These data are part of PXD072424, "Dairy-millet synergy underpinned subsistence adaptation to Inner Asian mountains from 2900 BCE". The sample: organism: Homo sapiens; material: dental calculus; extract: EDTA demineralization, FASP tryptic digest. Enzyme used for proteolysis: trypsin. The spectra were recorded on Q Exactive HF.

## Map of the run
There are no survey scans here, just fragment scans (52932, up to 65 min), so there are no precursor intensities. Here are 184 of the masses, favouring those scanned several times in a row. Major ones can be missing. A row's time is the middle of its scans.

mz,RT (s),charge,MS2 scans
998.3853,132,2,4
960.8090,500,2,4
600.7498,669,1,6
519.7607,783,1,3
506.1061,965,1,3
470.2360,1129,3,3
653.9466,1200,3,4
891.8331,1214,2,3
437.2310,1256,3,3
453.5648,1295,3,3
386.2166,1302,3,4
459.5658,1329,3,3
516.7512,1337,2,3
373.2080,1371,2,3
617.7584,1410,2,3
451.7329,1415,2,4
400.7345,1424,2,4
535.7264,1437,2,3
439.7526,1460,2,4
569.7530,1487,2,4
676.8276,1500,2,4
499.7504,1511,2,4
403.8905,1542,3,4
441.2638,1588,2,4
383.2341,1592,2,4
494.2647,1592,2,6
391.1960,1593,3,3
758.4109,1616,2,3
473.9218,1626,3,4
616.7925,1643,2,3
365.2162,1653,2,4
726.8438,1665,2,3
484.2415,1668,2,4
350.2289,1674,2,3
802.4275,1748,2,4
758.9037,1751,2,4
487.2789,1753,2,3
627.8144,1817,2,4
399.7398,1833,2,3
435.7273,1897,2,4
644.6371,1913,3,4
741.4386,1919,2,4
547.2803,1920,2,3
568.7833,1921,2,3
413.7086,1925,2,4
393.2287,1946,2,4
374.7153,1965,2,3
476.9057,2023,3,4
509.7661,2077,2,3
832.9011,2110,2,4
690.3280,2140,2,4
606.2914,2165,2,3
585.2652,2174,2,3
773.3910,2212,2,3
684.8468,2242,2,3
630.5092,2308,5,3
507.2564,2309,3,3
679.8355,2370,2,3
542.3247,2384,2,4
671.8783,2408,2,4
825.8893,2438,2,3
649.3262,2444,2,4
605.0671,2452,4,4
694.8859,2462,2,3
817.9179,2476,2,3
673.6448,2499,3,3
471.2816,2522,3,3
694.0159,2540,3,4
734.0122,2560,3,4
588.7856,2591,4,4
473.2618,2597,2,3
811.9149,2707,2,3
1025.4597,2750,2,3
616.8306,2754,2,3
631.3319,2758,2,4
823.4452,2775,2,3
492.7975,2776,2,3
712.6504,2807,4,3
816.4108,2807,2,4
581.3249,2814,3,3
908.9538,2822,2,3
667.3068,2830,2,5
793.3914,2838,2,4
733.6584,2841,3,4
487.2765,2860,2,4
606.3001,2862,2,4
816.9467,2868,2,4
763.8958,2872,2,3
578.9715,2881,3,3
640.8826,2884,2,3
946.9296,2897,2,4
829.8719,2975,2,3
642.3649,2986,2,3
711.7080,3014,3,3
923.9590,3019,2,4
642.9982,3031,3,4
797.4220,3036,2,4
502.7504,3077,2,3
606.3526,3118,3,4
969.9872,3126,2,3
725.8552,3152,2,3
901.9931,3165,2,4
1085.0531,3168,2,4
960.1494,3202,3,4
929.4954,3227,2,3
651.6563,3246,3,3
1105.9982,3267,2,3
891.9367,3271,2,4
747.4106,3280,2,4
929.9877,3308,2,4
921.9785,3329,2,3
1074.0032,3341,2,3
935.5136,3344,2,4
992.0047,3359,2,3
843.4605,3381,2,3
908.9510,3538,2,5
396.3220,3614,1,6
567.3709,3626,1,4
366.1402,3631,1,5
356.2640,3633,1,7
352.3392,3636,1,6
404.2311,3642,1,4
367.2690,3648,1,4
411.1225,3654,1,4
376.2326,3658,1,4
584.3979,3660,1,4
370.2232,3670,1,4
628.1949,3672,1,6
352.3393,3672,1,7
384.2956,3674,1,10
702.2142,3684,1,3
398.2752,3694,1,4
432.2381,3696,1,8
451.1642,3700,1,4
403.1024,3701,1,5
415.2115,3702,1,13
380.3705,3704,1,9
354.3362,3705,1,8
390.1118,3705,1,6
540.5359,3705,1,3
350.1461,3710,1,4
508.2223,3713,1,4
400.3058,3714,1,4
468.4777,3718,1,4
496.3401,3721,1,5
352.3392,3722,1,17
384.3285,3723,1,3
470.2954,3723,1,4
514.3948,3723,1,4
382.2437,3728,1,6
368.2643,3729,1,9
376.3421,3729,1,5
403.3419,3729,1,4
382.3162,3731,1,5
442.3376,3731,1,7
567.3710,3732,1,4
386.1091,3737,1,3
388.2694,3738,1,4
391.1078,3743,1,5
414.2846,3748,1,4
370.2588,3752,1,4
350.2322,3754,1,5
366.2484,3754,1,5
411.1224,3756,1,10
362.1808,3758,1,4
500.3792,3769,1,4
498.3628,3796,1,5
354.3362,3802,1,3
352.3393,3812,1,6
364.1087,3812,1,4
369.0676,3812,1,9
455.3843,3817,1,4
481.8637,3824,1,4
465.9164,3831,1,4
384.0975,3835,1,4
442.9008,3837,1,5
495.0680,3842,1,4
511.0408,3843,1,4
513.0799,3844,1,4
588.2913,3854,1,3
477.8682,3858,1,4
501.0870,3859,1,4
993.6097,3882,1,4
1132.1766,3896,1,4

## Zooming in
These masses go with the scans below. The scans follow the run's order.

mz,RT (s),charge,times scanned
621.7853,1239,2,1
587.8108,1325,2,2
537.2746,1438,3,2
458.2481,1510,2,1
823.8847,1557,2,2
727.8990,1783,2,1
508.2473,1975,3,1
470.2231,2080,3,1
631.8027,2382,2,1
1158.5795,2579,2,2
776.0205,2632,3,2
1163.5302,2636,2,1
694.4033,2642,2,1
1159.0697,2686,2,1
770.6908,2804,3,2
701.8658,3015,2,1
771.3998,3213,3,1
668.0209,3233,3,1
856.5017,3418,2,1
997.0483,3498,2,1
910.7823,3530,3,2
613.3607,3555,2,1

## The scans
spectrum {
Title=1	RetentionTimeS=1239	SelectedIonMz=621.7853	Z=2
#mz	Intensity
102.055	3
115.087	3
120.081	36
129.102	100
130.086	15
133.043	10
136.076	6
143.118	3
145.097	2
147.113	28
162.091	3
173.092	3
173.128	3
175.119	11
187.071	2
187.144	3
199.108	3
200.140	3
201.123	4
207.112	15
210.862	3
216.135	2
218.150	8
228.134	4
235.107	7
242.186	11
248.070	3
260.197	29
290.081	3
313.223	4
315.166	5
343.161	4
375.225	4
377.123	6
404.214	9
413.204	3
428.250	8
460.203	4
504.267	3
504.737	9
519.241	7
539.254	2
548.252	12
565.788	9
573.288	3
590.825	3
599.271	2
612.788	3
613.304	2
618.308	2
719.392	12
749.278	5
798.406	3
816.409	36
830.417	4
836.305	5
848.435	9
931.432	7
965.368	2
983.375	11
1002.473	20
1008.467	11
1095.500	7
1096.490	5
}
Fragment annotation: 147.113 -> y1 +K | 260.197 -> y2 +L | 375.225 -> y3 +D | 504.267 -> y4 +E | 719.392 -> y6 +SK | 848.435 -> y7 +E | 1008.467 -> y8 +C[+57.0215] | 504.737 -> y8^2 | 1095.500 -> y9 +S | 548.252 -> y9^2 | 235.107 -> b2 +FS | 983.375 -> b8 | 129.102 -> y1-H2O | 130.086 -> y1-NH3 | 242.186 -> y2-H2O | 830.417 -> y7-H2O | 377.123 -> b3-H2O | 965.368 -> b8-H2O | 207.112 -> a2 | 460.203 -> int(SKED) | 102.055 -> immonium E | 120.081 -> immonium F | 133.043 -> immonium C(cam)
Top candidate: FSC[+57.0215]ESKEDLK, probability 99%

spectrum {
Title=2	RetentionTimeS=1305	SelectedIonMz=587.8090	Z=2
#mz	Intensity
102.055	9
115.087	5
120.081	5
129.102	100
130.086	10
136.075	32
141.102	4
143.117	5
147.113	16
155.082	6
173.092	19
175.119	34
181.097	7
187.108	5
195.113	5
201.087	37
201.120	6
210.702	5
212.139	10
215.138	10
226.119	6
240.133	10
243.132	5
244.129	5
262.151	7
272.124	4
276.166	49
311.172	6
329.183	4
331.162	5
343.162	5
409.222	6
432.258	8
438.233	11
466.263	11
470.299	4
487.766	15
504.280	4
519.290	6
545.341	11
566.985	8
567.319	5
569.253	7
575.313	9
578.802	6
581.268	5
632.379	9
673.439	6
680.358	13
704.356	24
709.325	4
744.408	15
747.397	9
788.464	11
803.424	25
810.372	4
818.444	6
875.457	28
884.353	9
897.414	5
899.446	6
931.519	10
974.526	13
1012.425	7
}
Fragment annotation: 175.119 -> y1 +R | 276.166 -> y2 +T | 519.290 -> y4 +KD | 747.397 -> y6 +DI | 875.457 -> y8 +GA | 438.233 -> y8^2 | 974.526 -> y9 +V | 487.766 -> y9^2 | 201.087 -> b2 +AQ[+0.9840] | 899.446 -> b9 | 173.092 -> a2 | 578.802 -> parent-H2O^2 | 343.162 -> int(VGAD)
Top candidate: AQ[+0.9840]VGADIKDTR, probability 98%

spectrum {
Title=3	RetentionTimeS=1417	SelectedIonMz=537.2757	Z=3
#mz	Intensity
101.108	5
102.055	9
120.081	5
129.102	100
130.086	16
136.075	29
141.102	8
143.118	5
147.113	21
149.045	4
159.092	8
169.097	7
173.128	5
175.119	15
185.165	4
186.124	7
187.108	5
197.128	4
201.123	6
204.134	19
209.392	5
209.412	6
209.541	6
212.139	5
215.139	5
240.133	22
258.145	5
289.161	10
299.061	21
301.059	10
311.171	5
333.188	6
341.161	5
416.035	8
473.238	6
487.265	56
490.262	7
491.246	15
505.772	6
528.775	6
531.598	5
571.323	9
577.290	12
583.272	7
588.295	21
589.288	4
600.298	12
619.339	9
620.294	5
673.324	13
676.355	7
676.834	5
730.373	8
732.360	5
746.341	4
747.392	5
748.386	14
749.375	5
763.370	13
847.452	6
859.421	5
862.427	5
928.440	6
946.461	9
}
Fragment annotation: 147.113 -> y1 +K | 204.134 -> y2 +G | 491.246 -> y5 +GTQ[+0.9840] | 619.339 -> y6 +K | 748.386 -> y7 +E | 847.452 -> y8 +V | 620.294 -> y11^2 +NDY | 676.834 -> y12^2 +I | 258.145 -> b2 +KQ[+0.9840] | 600.298 -> b5 +IND | 763.370 -> b6 +Y | 862.427 -> b7 +V | 732.360 -> b13^2 | 129.102 -> y1-H2O | 130.086 -> y1-NH3 | 186.124 -> y2-H2O | 187.108 -> y2-NH3 | 473.238 -> y5-H2O | 730.373 -> y7-H2O | 240.133 -> b2-H2O | 583.272 -> b5-NH3 | 746.341 -> b6-NH3 | 101.108 -> a1 | 531.598 -> parent-NH3^3 | 102.055 -> immonium E | 136.075 -> immonium Y
Top candidate: KQ[+0.9840]INDYVEKGTQ[+0.9840]GK, probability 98%

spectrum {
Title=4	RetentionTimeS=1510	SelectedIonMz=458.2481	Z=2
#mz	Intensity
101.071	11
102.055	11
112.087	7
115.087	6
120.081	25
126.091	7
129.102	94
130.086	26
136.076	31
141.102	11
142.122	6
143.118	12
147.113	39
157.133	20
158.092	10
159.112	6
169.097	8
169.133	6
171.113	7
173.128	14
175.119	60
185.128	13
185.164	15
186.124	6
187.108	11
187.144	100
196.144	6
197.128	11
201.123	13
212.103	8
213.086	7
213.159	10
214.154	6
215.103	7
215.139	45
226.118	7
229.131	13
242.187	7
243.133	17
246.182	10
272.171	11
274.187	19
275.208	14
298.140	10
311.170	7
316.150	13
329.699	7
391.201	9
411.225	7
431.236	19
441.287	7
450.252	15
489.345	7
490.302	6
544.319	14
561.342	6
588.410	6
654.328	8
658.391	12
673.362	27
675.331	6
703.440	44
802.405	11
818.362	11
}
Fragment annotation: 175.119 -> y1 +R | 431.236 -> y4 +GAQ | 544.319 -> y5 +L | 673.362 -> y6 +Q[+0.9840] | 802.405 -> y7 +E | 243.133 -> b2 +LE | 158.092 -> y1-NH3 | 215.139 -> a2 | 101.071 -> immonium Q | 102.055 -> immonium E | 112.087 -> immonium R-NH3
Top candidate: LEQ[+0.9840]LGAQR, probability 95%

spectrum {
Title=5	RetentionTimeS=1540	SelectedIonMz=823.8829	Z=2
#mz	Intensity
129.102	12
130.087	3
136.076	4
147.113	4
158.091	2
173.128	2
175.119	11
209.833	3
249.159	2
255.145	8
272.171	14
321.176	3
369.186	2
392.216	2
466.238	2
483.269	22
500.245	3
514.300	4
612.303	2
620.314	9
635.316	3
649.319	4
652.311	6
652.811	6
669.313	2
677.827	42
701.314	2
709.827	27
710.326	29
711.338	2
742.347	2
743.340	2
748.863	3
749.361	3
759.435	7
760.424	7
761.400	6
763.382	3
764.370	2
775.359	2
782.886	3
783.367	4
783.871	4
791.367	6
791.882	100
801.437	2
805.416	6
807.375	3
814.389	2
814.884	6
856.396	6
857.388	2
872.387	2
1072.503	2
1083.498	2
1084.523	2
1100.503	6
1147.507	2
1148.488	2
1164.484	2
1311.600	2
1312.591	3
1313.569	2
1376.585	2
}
Fragment annotation: 175.119 -> y1 +R | 272.171 -> y2 +P | 483.269 -> y4 +PN | 612.303 -> y5 +E | 856.396 -> y7 +PM[+15.9949] | 1147.507 -> y9 +YQ | 652.311 -> y10^2 +R | 709.827 -> y11^2 +N[+0.9840] | 500.245 -> b4 | 791.367 -> b6 +YQ | 1164.484 -> b9 +PM[+15.9949]E | 158.091 -> y1-NH3 | 255.145 -> y2-NH3 | 369.186 -> y3-NH3 | 466.238 -> y4-NH3 | 620.314 -> y10-CH4SO^2 | 677.827 -> y11-CH4SO^2 | 701.314 -> y11-NH3^2 | 1100.503 -> b9-CH4SO | 1311.600 -> b11-CH4SO | 791.882 -> parent-CH4SO^2 | 814.884 -> parent-H2O^2 | 136.076 -> immonium Y | 652.811 -> y10^2 isotope | 710.326 -> y11^2 isotope
Top candidate: LDN[+0.9840]RYQPM[+15.9949]EPNPR, probability 95%

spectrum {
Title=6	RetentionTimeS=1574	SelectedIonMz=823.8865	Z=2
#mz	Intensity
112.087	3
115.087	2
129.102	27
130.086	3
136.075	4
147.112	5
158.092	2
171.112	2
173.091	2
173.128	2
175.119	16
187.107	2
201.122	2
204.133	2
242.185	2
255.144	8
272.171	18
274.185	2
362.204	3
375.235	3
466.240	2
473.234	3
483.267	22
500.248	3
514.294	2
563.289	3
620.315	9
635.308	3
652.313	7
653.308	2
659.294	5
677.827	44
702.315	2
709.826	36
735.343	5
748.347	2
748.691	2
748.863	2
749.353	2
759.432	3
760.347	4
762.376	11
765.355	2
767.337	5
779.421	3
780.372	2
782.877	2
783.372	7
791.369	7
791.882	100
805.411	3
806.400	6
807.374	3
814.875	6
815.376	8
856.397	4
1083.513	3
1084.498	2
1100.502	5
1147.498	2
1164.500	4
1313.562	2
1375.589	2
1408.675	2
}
The same precursor as scan 5. Shared peaks include that scan's b6, b9, y1, y2, y4, y7, y10^2 and y11^2.
Fragment annotation: 175.119 -> y1 +R | 272.171 -> y2 +P | 483.267 -> y4 +PN | 856.397 -> y7 +PM[+15.9949]E | 652.313 -> y10^2 +RYQ | 709.826 -> y11^2 +N[+0.9840] | 767.337 -> y12^2 +D | 500.248 -> b4 | 791.369 -> b6 +YQ | 1164.500 -> b9 +PM[+15.9949]E | 1375.589 -> b11 +PN | 158.092 -> y1-NH3 | 255.144 -> y2-NH3 | 466.240 -> y4-NH3 | 1083.513 -> y9-CH4SO | 620.315 -> y10-CH4SO^2 | 677.827 -> y11-CH4SO^2 | 735.343 -> y12-CH4SO^2 | 1100.502 -> b9-CH4SO | 201.122 -> a2 | 791.882 -> parent-CH4SO^2 | 814.875 -> parent-H2O^2 | 815.376 -> parent-NH3^2 | 112.087 -> immonium R-NH3 | 136.075 -> immonium Y
Top candidate: LDN[+0.9840]RYQPM[+15.9949]EPNPR, probability 98%

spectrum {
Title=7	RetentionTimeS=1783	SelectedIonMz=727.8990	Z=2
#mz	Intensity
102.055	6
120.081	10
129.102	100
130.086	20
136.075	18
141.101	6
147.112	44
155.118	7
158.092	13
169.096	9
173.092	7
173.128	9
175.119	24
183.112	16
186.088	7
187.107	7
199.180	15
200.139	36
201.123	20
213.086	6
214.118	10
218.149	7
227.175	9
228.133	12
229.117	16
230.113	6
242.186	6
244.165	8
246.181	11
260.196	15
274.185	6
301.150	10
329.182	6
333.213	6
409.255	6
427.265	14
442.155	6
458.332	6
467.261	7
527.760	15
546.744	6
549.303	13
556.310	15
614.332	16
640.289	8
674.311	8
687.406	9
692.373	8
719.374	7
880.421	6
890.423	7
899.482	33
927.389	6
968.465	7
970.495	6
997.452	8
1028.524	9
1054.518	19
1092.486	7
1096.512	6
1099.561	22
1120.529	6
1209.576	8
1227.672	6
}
Fragment annotation: 147.112 -> y1 +K | 260.196 -> y2 +L | 458.332 -> y4 +VV | 687.406 -> y7 +GGD | 899.482 -> y9 +PD | 1028.524 -> y10 +E | 1099.561 -> y11 +A | 614.332 -> y12^2 +K | 228.133 -> b2 +NL | 427.265 -> b4 +KA | 556.310 -> b5 +E | 997.452 -> b10 | 129.102 -> y1-H2O | 130.086 -> y1-NH3 | 242.186 -> y2-H2O | 409.255 -> b4-H2O | 200.139 -> a2 | 329.182 -> int(KAE) | 442.155 -> int(PDGGD) | 102.055 -> immonium E
Top candidate: NLKAEPDGGDVVLK, probability 99%

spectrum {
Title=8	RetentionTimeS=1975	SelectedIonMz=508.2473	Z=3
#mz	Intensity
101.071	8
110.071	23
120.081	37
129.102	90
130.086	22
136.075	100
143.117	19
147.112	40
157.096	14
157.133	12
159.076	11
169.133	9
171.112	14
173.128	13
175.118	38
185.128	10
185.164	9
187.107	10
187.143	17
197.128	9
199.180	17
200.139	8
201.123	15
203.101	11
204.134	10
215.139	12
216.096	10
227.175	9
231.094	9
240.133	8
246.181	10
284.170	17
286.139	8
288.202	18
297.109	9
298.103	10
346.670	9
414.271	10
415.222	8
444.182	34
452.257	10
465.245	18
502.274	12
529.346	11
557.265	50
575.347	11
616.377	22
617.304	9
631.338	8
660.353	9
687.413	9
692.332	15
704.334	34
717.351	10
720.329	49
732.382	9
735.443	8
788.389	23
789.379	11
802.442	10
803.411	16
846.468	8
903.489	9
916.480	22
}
Fragment annotation: 147.112 -> y1 +K | 284.170 -> y2 +H | 502.274 -> y4 +AF | 617.304 -> y5 +D | 704.334 -> y6 +S | 803.411 -> y7 +V | 444.182 -> b4 | 557.265 -> b5 +L | 720.329 -> b6 +Y | 129.102 -> y1-H2O | 130.086 -> y1-NH3 | 692.332 -> a6 | 110.071 -> immonium H | 120.081 -> immonium F | 136.075 -> immonium Y
Top candidate: GRDDLYVSDAFHK, probability 99%

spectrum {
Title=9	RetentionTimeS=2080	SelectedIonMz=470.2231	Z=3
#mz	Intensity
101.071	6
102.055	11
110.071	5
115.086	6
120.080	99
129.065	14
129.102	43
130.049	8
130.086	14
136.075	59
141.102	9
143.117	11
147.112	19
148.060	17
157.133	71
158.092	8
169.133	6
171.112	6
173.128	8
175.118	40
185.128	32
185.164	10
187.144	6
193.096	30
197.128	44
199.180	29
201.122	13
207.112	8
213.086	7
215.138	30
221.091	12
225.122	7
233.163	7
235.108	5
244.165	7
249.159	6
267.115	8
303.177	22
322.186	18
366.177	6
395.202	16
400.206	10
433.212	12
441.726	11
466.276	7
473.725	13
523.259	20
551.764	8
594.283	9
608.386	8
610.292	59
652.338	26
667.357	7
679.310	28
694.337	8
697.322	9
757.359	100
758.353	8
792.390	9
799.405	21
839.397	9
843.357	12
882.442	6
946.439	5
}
Fragment annotation: 175.118 -> y1 +R | 466.276 -> y3 +YK | 652.338 -> y5 +GQ[+0.9840] | 799.405 -> y6 +F | 400.206 -> y6^2 | 946.439 -> y7 +M[+15.9949] | 473.725 -> y7^2 | 158.092 -> y1-NH3 | 882.442 -> y7-CH4SO | 441.726 -> y7-CH4SO^2 | 225.122 -> b2-H2O | 102.055 -> a1 | 215.138 -> a2 | 120.080 -> immonium F | 136.075 -> immonium Y
Top candidate: EIGYM[+15.9949]FGQ[+0.9840]YKR, probability 65%

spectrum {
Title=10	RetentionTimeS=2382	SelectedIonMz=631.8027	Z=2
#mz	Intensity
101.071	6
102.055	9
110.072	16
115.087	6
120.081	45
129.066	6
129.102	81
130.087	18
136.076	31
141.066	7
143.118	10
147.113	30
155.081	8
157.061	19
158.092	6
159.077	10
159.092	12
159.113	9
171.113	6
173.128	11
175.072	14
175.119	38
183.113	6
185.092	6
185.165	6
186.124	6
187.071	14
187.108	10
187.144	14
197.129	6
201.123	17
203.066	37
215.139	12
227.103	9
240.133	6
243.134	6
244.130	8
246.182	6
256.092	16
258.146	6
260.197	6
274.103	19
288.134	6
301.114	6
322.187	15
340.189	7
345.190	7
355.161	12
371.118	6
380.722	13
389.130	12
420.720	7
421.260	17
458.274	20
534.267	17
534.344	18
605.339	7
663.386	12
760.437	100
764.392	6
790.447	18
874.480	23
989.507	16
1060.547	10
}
Fragment annotation: 175.119 -> y1 +R | 322.187 -> y2 +F | 421.260 -> y3 +V | 534.344 -> y4 +I | 663.386 -> y5 +E | 760.437 -> y6 +P | 380.722 -> y6^2 | 874.480 -> y7 +N | 989.507 -> y8 +N[+0.9840] | 1060.547 -> y9 +A | 203.066 -> b2 +SD | 274.103 -> b3 +A | 389.130 -> b4 +N[+0.9840] | 158.092 -> y1-NH3 | 256.092 -> b3-H2O | 371.118 -> b4-H2O | 175.072 -> a2 | 159.077 -> int(DA-CO) | 187.071 -> int(DA) | 215.139 -> int(EI-CO) | 227.103 -> int(PE) | 243.134 -> int(EI) | 301.114 -> int(AN[+0.9840]N) | 340.189 -> int(PEI) | 102.055 -> immonium E | 120.081 -> immonium F
Top candidate: SDAN[+0.9840]NPEIVFR, probability 99%

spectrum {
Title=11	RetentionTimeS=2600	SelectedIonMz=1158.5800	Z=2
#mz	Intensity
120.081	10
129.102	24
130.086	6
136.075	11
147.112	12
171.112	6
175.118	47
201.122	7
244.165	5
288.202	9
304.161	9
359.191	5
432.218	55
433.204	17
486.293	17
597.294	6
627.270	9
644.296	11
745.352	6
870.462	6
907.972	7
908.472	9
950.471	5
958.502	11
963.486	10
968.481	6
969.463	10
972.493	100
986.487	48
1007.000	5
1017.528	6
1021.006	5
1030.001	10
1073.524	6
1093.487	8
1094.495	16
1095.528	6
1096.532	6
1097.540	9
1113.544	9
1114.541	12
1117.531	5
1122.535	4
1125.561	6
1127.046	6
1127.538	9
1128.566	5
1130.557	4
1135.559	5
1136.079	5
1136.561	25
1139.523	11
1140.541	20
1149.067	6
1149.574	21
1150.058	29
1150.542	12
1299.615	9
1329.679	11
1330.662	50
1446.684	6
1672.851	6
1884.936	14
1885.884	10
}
Fragment annotation: 175.118 -> y1 +R | 304.161 -> y2 +E | 432.218 -> y3 +Q | 644.296 -> y5 +PD | 745.352 -> y6 +T | 986.487 -> y8 +QL | 1299.615 -> y11 +PTD | 1446.684 -> y12 +F | 907.972 -> y15^2 +IVR | 972.493 -> y16^2 +E | 1030.001 -> y17^2 +N[+0.9840] | 1073.524 -> y18^2 +S | 171.112 -> b2 +AV | 870.462 -> b8 | 1017.528 -> b9 +F | 1330.662 -> b12 +PTD | 1672.851 -> b15 +QLT | 1884.936 -> b17 +PD | 1007.000 -> b18^2 +Q | 627.270 -> y5-NH3 | 968.481 -> y8-H2O | 969.463 -> y8-NH3 | 963.486 -> y16-H2O^2 | 1021.006 -> y17-H2O^2 | 1114.541 -> y19-NH3^2 | 1149.574 -> parent-H2O^2 | 1150.058 -> parent-NH3^2 | 120.081 -> immonium F | 908.472 -> y15^2 isotope
Top candidate: AVSN[+0.9840]EIVRFPTDQLTPDQER, probability 99%

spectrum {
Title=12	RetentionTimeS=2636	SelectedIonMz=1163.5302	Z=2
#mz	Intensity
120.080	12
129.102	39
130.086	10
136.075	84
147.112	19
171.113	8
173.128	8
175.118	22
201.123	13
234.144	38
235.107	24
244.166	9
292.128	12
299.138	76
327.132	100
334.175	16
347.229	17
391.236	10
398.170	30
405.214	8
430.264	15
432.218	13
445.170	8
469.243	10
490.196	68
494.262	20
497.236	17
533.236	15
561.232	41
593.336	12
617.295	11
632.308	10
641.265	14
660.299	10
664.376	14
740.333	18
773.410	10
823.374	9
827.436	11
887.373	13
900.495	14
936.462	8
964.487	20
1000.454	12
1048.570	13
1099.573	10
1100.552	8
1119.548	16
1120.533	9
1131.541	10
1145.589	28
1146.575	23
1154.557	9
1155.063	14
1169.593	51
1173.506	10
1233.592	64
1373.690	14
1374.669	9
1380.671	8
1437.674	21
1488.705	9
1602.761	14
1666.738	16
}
Fragment annotation: 147.112 -> y1 +K | 234.144 -> y2 +S | 347.229 -> y3 +I | 494.262 -> y4 +M[+15.9949] | 593.336 -> y5 +V | 664.376 -> y6 +A | 827.436 -> y7 +Y | 964.487 -> y8 +H | 1233.592 -> y11 +PGD | 617.295 -> y11^2 | 1380.671 -> y12 +F | 1437.674 -> y13 +G | 1666.738 -> y15 +ND | 1000.454 -> y18^2 +YAV | 327.132 -> b2 +YY | 490.196 -> b3 +Y | 561.232 -> b4 +A | 660.299 -> b5 +V | 129.102 -> y1-H2O | 130.086 -> y1-NH3 | 430.264 -> y4-CH4SO | 900.495 -> y8-CH4SO | 1169.593 -> y11-CH4SO | 1488.705 -> y14-CH4SO | 299.138 -> a2 | 533.236 -> a4 | 632.308 -> a5 | 171.113 -> int(AV) | 173.128 -> int(IS-CO) | 201.123 -> int(IS) | 235.107 -> int(YA) | 334.175 -> int(YAV) | 398.170 -> int(YYA) | 497.236 -> int(YYAV) | 641.265 -> int(PGDHYA) | 120.080 -> immonium F | 136.075 -> immonium Y
Top candidate: YYYAVNDGFPGDHYAVM[+15.9949]ISK, probability 99%

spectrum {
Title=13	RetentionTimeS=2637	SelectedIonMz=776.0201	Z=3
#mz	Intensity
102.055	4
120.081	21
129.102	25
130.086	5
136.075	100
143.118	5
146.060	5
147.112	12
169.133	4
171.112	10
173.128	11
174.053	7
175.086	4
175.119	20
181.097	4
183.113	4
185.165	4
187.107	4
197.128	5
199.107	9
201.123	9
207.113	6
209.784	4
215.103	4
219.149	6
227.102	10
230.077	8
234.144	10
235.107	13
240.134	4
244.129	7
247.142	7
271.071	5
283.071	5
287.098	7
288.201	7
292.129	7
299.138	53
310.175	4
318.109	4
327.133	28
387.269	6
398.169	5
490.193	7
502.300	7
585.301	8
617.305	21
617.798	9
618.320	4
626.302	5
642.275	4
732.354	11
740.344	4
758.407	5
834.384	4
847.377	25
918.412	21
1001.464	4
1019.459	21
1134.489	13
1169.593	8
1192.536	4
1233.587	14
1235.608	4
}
Same neutral mass as scan 12, in a different charge state and at about the same time. Shared peaks include scan 12's b2, b3, y1, y2, y11 and y11^2.
Fragment annotation: 147.112 -> y1 +K | 234.144 -> y2 +S | 1233.587 -> y11 | 617.305 -> y11^2 | 327.133 -> b2 +YY | 490.193 -> b3 +Y | 129.102 -> y1-H2O | 130.086 -> y1-NH3 | 1169.593 -> y11-CH4SO | 585.301 -> y11-CH4SO^2 | 299.138 -> a2 | 287.098 -> int(NDG) | 398.169 -> int(YYA) | 120.081 -> immonium F | 136.075 -> immonium Y
Top candidate: YYYAVNDGFPGDHYAVM[+15.9949]ISK, probability 85%

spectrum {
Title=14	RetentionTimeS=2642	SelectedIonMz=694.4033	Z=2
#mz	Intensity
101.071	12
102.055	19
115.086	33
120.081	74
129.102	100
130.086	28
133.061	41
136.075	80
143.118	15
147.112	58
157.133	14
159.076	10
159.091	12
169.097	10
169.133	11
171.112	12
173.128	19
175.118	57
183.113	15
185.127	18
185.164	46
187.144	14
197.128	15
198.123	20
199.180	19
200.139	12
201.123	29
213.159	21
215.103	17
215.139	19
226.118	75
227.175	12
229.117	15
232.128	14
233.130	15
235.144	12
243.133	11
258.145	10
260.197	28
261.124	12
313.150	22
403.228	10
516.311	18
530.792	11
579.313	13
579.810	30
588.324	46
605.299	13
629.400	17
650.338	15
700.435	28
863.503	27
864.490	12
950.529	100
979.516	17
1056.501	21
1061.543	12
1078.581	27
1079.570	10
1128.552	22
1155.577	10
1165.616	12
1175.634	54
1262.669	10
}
Fragment annotation: 175.118 -> y1 +R | 403.228 -> y3 +VE | 516.311 -> y4 +I | 629.400 -> y5 +I | 700.435 -> y6 +A | 863.503 -> y7 +Y | 950.529 -> y8 +S | 1078.581 -> y9 +Q | 1175.634 -> y10 +P | 588.324 -> y10^2 | 213.159 -> b2 +IV | 1061.543 -> y9-NH3 | 530.792 -> y9-H2O^2 | 579.313 -> y10-H2O^2 | 579.810 -> y10-NH3^2 | 185.164 -> a2 | 313.150 -> int(PQS) | 101.071 -> immonium Q | 102.055 -> immonium E | 136.075 -> immonium Y
Top candidate: IVPQSYAIIVER, probability 99%

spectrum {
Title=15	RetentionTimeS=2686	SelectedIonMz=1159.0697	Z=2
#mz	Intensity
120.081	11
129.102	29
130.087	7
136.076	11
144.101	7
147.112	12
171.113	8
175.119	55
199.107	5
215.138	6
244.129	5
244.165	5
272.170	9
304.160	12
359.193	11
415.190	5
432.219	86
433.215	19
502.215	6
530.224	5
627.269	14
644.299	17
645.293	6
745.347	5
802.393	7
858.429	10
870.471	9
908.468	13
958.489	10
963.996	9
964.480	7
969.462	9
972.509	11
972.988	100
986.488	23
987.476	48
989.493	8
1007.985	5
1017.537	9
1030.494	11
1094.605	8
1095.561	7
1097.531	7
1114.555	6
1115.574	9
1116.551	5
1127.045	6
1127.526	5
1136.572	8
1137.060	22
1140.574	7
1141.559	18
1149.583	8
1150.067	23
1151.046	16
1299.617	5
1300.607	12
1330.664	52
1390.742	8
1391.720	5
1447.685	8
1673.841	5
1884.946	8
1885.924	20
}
Relative to scan 11, the neutral mass is about 0.98 Da heavier. Recurring here: scan 11's b8, b9, b12, y1, y2, y3, y5 and y6. Shifted by that mass: that scan's b15 to 1673.841, b17 to 1885.924, y8 to 987.476, y11 to 1300.607, y12 to 1447.685.
Fragment annotation: 175.119 -> y1 +R | 304.160 -> y2 +E | 432.219 -> y3 +Q | 644.299 -> y5 +PD | 745.347 -> y6 +T | 858.429 -> y7 +L | 987.476 -> y8 +Q[+0.9840] | 1300.607 -> y11 +PTD | 1447.685 -> y12 +F | 802.393 -> y13^2 +R | 908.468 -> y15^2 +IV | 972.988 -> y16^2 +E | 1030.494 -> y17^2 +N[+0.9840] | 171.113 -> b2 +AV | 502.215 -> b5 +SN[+0.9840]E | 870.471 -> b8 +IVR | 1017.537 -> b9 +F | 1330.664 -> b12 +PTD | 1673.841 -> b15 +Q[+0.9840]LT | 1885.924 -> b17 +PD | 415.190 -> y3-NH3 | 530.224 -> y4-NH3 | 627.269 -> y5-NH3 | 969.462 -> y8-H2O | 963.996 -> y16-H2O^2 | 964.480 -> y16-NH3^2 | 1114.555 -> y19-H2O^2 | 1150.067 -> parent-H2O^2 | 199.107 -> int(PT) | 215.138 -> int(LT) | 120.081 -> immonium F
Top candidate: AVSN[+0.9840]EIVRFPTDQ[+0.9840]LTPDQER, probability 99%

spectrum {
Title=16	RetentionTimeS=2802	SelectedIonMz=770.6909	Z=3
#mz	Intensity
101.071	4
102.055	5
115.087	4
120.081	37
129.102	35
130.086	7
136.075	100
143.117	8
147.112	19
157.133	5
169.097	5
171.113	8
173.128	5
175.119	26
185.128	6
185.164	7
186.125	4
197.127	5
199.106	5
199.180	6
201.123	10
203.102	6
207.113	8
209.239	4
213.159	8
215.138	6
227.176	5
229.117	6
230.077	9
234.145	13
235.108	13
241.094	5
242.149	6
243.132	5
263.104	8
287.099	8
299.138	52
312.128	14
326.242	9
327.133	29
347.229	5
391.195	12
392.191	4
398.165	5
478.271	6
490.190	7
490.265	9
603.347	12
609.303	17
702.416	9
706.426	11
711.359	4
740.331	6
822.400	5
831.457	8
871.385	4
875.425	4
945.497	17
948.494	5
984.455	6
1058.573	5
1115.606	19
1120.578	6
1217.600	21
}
Against scan 13, the neutral mass is about 15.99 Da lighter. Shared peaks include that scan's b2, b3, y1 and y2. Moved by the same mass, divided by the ion's charge: that scan's y11 to 1217.600, y11^2 to 609.303.
Fragment annotation: 147.112 -> y1 +K | 234.145 -> y2 +S | 347.229 -> y3 +I | 478.271 -> y4 +M | 948.494 -> y8 | 1217.600 -> y11 +PGD | 609.303 -> y11^2 | 711.359 -> y13^2 +GF | 875.425 -> y16^2 +VND | 327.133 -> b2 +YY | 490.190 -> b3 +Y | 129.102 -> y1-H2O | 130.086 -> y1-NH3 | 299.138 -> a2 | 143.117 -> int(AV-CO) | 171.113 -> int(AV) | 173.128 -> int(IS-CO) | 201.123 -> int(IS) | 207.113 -> int(YA-CO) | 230.077 -> int(ND) | 235.108 -> int(YA) | 287.099 -> int(NDG) | 120.081 -> immonium F | 136.075 -> immonium Y
Top candidate: YYYAVNDGFPGDHYAVMISK, probability 99%

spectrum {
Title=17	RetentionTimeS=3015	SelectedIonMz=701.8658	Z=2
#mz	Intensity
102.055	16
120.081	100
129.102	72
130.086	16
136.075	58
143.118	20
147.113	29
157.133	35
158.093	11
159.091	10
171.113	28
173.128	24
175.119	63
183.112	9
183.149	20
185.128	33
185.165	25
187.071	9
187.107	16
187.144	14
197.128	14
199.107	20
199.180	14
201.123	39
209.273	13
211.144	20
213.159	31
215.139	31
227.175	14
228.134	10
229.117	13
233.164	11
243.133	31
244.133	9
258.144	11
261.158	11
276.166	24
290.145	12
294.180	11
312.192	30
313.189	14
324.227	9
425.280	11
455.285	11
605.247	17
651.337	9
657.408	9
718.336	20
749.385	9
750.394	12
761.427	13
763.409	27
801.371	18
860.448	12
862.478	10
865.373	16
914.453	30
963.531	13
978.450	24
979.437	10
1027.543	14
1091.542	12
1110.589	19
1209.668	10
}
Fragment annotation: 175.119 -> y1 +R | 290.145 -> y2 +D | 605.247 -> y5 +GQ[+0.9840]E | 718.336 -> y6 +L | 865.373 -> y7 +M[+15.9949] | 978.450 -> y8 +L | 1091.542 -> y9 +L | 651.337 -> y11^2 +PL | 199.107 -> b2 +TP | 312.192 -> b3 +L | 425.280 -> b4 +L | 158.093 -> y1-NH3 | 801.371 -> y7-CH4SO | 914.453 -> y8-CH4SO | 1027.543 -> y9-CH4SO | 294.180 -> b3-H2O | 171.113 -> a2 | 324.227 -> int(PLL) | 102.055 -> immonium E
Top candidate: TPLLLM[+15.9949]LGQ[+0.9840]EDR, probability 95%

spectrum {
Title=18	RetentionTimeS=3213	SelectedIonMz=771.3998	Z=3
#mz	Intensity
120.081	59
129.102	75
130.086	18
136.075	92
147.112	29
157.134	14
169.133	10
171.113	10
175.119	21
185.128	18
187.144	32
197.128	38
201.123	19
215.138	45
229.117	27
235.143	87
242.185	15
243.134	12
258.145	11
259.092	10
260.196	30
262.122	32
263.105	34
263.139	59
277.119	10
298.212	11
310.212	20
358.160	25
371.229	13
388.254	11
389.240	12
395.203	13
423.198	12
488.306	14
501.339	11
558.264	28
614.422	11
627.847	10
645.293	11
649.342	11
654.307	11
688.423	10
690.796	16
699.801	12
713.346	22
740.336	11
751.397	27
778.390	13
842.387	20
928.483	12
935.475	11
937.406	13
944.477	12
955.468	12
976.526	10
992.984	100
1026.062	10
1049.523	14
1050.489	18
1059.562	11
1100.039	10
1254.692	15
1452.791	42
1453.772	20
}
Fragment annotation: 147.112 -> y1 +K | 260.196 -> y2 +L | 389.240 -> y3 +E | 488.306 -> y4 +V | 688.423 -> y6 +TV | 935.475 -> y8 +SC[+57.0215] | 992.984 -> y16^2 | 1049.523 -> y17^2 +I | 215.138 -> b2 +LT | 129.102 -> y1-H2O | 130.086 -> y1-NH3 | 242.185 -> y2-H2O | 371.229 -> y3-H2O | 197.128 -> b2-H2O | 310.212 -> b3-H2O | 187.144 -> a2 | 120.081 -> immonium F | 136.075 -> immonium Y
Top candidate: LTIPYFRDEELSC[+57.0215]TVVELK, probability 99%

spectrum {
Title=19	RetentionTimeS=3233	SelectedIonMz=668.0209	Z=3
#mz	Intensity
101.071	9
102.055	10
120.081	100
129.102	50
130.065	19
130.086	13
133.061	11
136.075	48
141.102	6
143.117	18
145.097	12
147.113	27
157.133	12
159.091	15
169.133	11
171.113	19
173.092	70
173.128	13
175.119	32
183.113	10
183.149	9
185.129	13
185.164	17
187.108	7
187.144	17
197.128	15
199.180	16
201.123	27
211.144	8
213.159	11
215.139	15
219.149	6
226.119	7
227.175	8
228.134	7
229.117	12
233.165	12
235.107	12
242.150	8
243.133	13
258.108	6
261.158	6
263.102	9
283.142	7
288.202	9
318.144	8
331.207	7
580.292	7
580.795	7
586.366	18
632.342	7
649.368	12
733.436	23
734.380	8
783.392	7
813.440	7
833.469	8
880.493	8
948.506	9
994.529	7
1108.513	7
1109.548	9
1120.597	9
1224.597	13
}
Fragment annotation: 147.113 -> y1 +K | 197.128 -> y3^2 +FV | 261.158 -> y4^2 +Q | 649.368 -> y5 +Q | 948.506 -> y8 +N[+0.9840]AI | 1120.597 -> y10 +TA | 171.113 -> b2 +VA | 783.392 -> b8 | 129.102 -> y1-H2O | 130.086 -> y1-NH3 | 632.342 -> y5-NH3 | 143.117 -> a2 | 258.108 -> int(AN[+0.9840]A) | 101.071 -> immonium Q | 102.055 -> immonium E | 120.081 -> immonium F
Top candidate: VAEDIASPVTAN[+0.9840]AIQQFVK, probability 80%

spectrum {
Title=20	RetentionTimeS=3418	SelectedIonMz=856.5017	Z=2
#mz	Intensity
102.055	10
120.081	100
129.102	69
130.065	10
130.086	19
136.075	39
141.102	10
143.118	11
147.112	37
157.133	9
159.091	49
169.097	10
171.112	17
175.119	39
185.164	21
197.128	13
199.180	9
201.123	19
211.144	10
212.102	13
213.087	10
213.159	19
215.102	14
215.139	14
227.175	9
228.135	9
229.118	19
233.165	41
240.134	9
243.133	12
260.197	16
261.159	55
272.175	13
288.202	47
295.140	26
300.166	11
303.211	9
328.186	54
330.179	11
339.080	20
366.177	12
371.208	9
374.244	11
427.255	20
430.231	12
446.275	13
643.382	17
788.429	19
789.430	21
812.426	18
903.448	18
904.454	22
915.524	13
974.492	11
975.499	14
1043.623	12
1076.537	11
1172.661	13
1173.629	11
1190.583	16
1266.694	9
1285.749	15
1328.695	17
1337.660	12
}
Fragment annotation: 147.112 -> y1 +K | 260.197 -> y2 +I | 446.275 -> y3 +W | 915.524 -> y8 | 1043.623 -> y9 +K | 1172.661 -> y10 +E | 1285.749 -> y11 +L | 643.382 -> y11^2 | 215.102 -> b2 +VD | 328.186 -> b3 +L | 427.255 -> b4 +V | 129.102 -> y1-H2O | 130.086 -> y1-NH3 | 228.135 -> int(VAG) | 102.055 -> immonium E | 159.091 -> immonium W
Top candidate: VDLVLEKEVAGLWIK, probability 98%

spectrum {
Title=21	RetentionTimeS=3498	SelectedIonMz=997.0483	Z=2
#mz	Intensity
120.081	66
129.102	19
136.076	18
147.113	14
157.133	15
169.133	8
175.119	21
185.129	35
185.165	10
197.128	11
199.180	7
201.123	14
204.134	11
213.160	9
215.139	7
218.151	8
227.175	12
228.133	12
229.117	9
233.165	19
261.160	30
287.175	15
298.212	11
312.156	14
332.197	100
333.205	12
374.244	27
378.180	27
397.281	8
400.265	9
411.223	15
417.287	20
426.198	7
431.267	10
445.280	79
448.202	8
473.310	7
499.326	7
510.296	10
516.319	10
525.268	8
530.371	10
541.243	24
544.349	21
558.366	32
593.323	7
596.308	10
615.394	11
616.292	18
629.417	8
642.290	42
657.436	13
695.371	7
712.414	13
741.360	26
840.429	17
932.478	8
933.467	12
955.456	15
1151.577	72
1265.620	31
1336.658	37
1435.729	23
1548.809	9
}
Fragment annotation: 147.113 -> y1 +K | 218.151 -> y2 +A | 378.180 -> y3 +C[+57.0215] | 541.243 -> y4 +Y | 642.290 -> y5 +T | 741.360 -> y6 +V | 840.429 -> y7 +V | 955.456 -> y8 +D | 1151.577 -> y10 +PV | 1265.620 -> y11 +N | 1336.658 -> y12 +A | 1435.729 -> y13 +V | 1548.809 -> y14 +L | 185.129 -> b2 +AI | 332.197 -> b3 +F | 445.280 -> b4 +L | 558.366 -> b5 +L | 657.436 -> b6 +V | 129.102 -> y1-H2O | 201.123 -> y2-NH3 | 157.133 -> a2 | 417.287 -> a4 | 530.371 -> a5 | 169.133 -> int(PV-CO) | 185.165 -> int(LV-CO) | 197.128 -> int(PV) | 199.180 -> int(LL-CO) | 213.160 -> int(LV) | 227.175 -> int(LL) | 233.165 -> int(IF-CO) | 261.160 -> int(IF) | 312.156 -> int(PVD) | 374.244 -> int(IFL) | 397.281 -> int(LLVA) | 411.223 -> int(PVDV) | 426.198 -> int(NPVD) | 473.310 -> int(FLLV) | 510.296 -> int(PVDVV) | 120.081 -> immonium F | 136.076 -> immonium Y
Top candidate: AIFLLVANPVDVVTYC[+57.0215]AK, probability 99%

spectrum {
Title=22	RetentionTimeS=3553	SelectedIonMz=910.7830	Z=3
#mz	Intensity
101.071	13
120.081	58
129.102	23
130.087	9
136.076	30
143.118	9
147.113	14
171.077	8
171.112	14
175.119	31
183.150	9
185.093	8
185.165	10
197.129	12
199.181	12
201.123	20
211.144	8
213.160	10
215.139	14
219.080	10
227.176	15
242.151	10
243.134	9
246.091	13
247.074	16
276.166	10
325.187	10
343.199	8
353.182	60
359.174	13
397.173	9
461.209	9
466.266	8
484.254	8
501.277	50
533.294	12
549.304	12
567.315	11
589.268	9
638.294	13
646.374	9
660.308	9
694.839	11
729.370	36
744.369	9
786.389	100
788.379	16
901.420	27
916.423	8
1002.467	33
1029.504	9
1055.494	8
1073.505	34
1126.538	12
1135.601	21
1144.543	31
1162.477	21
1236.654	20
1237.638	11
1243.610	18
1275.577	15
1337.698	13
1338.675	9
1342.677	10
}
Fragment annotation: 175.119 -> y1 +R | 276.166 -> y2 +T | 501.277 -> y4 +PQ | 729.370 -> y6 +PM | 786.389 -> y7 +G | 901.420 -> y8 +D | 1002.467 -> y9 +T | 1073.505 -> y10 +A | 1144.543 -> y11 +A | 1243.610 -> y12 +V | 1342.677 -> y13 +V | 247.074 -> b2 +N[+0.9840]M | 461.209 -> b4 +IT | 589.268 -> b6 +GA | 660.308 -> b7 +A | 1162.477 -> b12 | 1275.577 -> b13 +I | 484.254 -> y4-NH3 | 1055.494 -> y10-H2O | 1126.538 -> y11-H2O | 219.080 -> a2 | 143.118 -> int(VA-CO) | 171.112 -> int(VA) | 185.165 -> int(LV-CO) | 197.129 -> int(IT-H2O) | 199.181 -> int(IL-CO) | 213.160 -> int(LV) | 215.139 -> int(IT) | 227.176 -> int(IL) | 242.151 -> int(GAI) | 343.199 -> int(ITGA) | 101.071 -> immonium Q
Top candidate: N[+0.9840]MITGAAQMDGAILVVAATDGPMPQTR, probability 50%

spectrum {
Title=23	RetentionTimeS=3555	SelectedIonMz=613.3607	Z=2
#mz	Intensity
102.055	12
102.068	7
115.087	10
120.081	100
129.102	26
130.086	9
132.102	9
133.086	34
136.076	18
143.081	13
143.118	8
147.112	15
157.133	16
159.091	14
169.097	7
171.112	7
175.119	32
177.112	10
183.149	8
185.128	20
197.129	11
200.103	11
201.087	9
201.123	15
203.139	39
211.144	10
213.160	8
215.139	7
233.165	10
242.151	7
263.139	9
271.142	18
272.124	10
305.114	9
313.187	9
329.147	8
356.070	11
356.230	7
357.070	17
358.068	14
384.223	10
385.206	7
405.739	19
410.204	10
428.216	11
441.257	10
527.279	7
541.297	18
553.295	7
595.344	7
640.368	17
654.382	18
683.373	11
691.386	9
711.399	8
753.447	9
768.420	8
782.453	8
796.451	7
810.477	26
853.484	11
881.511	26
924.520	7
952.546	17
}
Fragment annotation: 203.139 -> y2 +LA | 313.187 -> b4 | 428.216 -> b5 +D | 527.279 -> b6 +V | 640.368 -> b7 +L | 753.447 -> b8 +I | 810.477 -> b9 +G | 881.511 -> b10 +A | 952.546 -> b11 +A | 185.128 -> y2-H2O | 410.204 -> b5-H2O | 129.102 -> a2 | 200.103 -> int(GAA) | 242.151 -> int(IGA) | 271.142 -> int(GAAA) | 272.124 -> int(VGD) | 329.147 -> int(GVGD) | 385.206 -> int(GDVL)
Top candidate: VGVGDVLIGAAALA, probability 99%

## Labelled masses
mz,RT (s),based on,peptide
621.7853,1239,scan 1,FSC[+57.0215]ESKEDLK
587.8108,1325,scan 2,AQ[+0.9840]VGADIKDTR
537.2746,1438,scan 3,KQ[+0.9840]INDYVEKGTQ[+0.9840]GK
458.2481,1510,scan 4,LEQ[+0.9840]LGAQR
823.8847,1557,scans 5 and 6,LDN[+0.9840]RYQPM[+15.9949]EPNPR
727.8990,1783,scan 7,NLKAEPDGGDVVLK
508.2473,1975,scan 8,GRDDLYVSDAFHK
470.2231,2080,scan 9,EIGYM[+15.9949]FGQ[+0.9840]YKR (uncertain)
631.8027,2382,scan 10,SDAN[+0.9840]NPEIVFR
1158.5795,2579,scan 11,AVSN[+0.9840]EIVRFPTDQLTPDQER
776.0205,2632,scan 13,YYYAVNDGFPGDHYAVM[+15.9949]ISK
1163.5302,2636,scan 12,YYYAVNDGFPGDHYAVM[+15.9949]ISK
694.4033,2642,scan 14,IVPQSYAIIVER
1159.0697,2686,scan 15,AVSN[+0.9840]EIVRFPTDQ[+0.9840]LTPDQER
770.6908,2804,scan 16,YYYAVNDGFPGDHYAVMISK
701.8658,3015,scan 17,TPLLLM[+15.9949]LGQ[+0.9840]EDR
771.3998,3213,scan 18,LTIPYFRDEELSC[+57.0215]TVVELK
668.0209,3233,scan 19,VAEDIASPVTAN[+0.9840]AIQQFVK (uncertain)
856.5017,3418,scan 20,VDLVLEKEVAGLWIK
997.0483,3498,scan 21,AIFLLVANPVDVVTYC[+57.0215]AK
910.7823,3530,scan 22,N[+0.9840]MITGAAQMDGAILVVAATDGPMPQTR (uncertain)
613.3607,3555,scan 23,VGVGDVLIGAAALA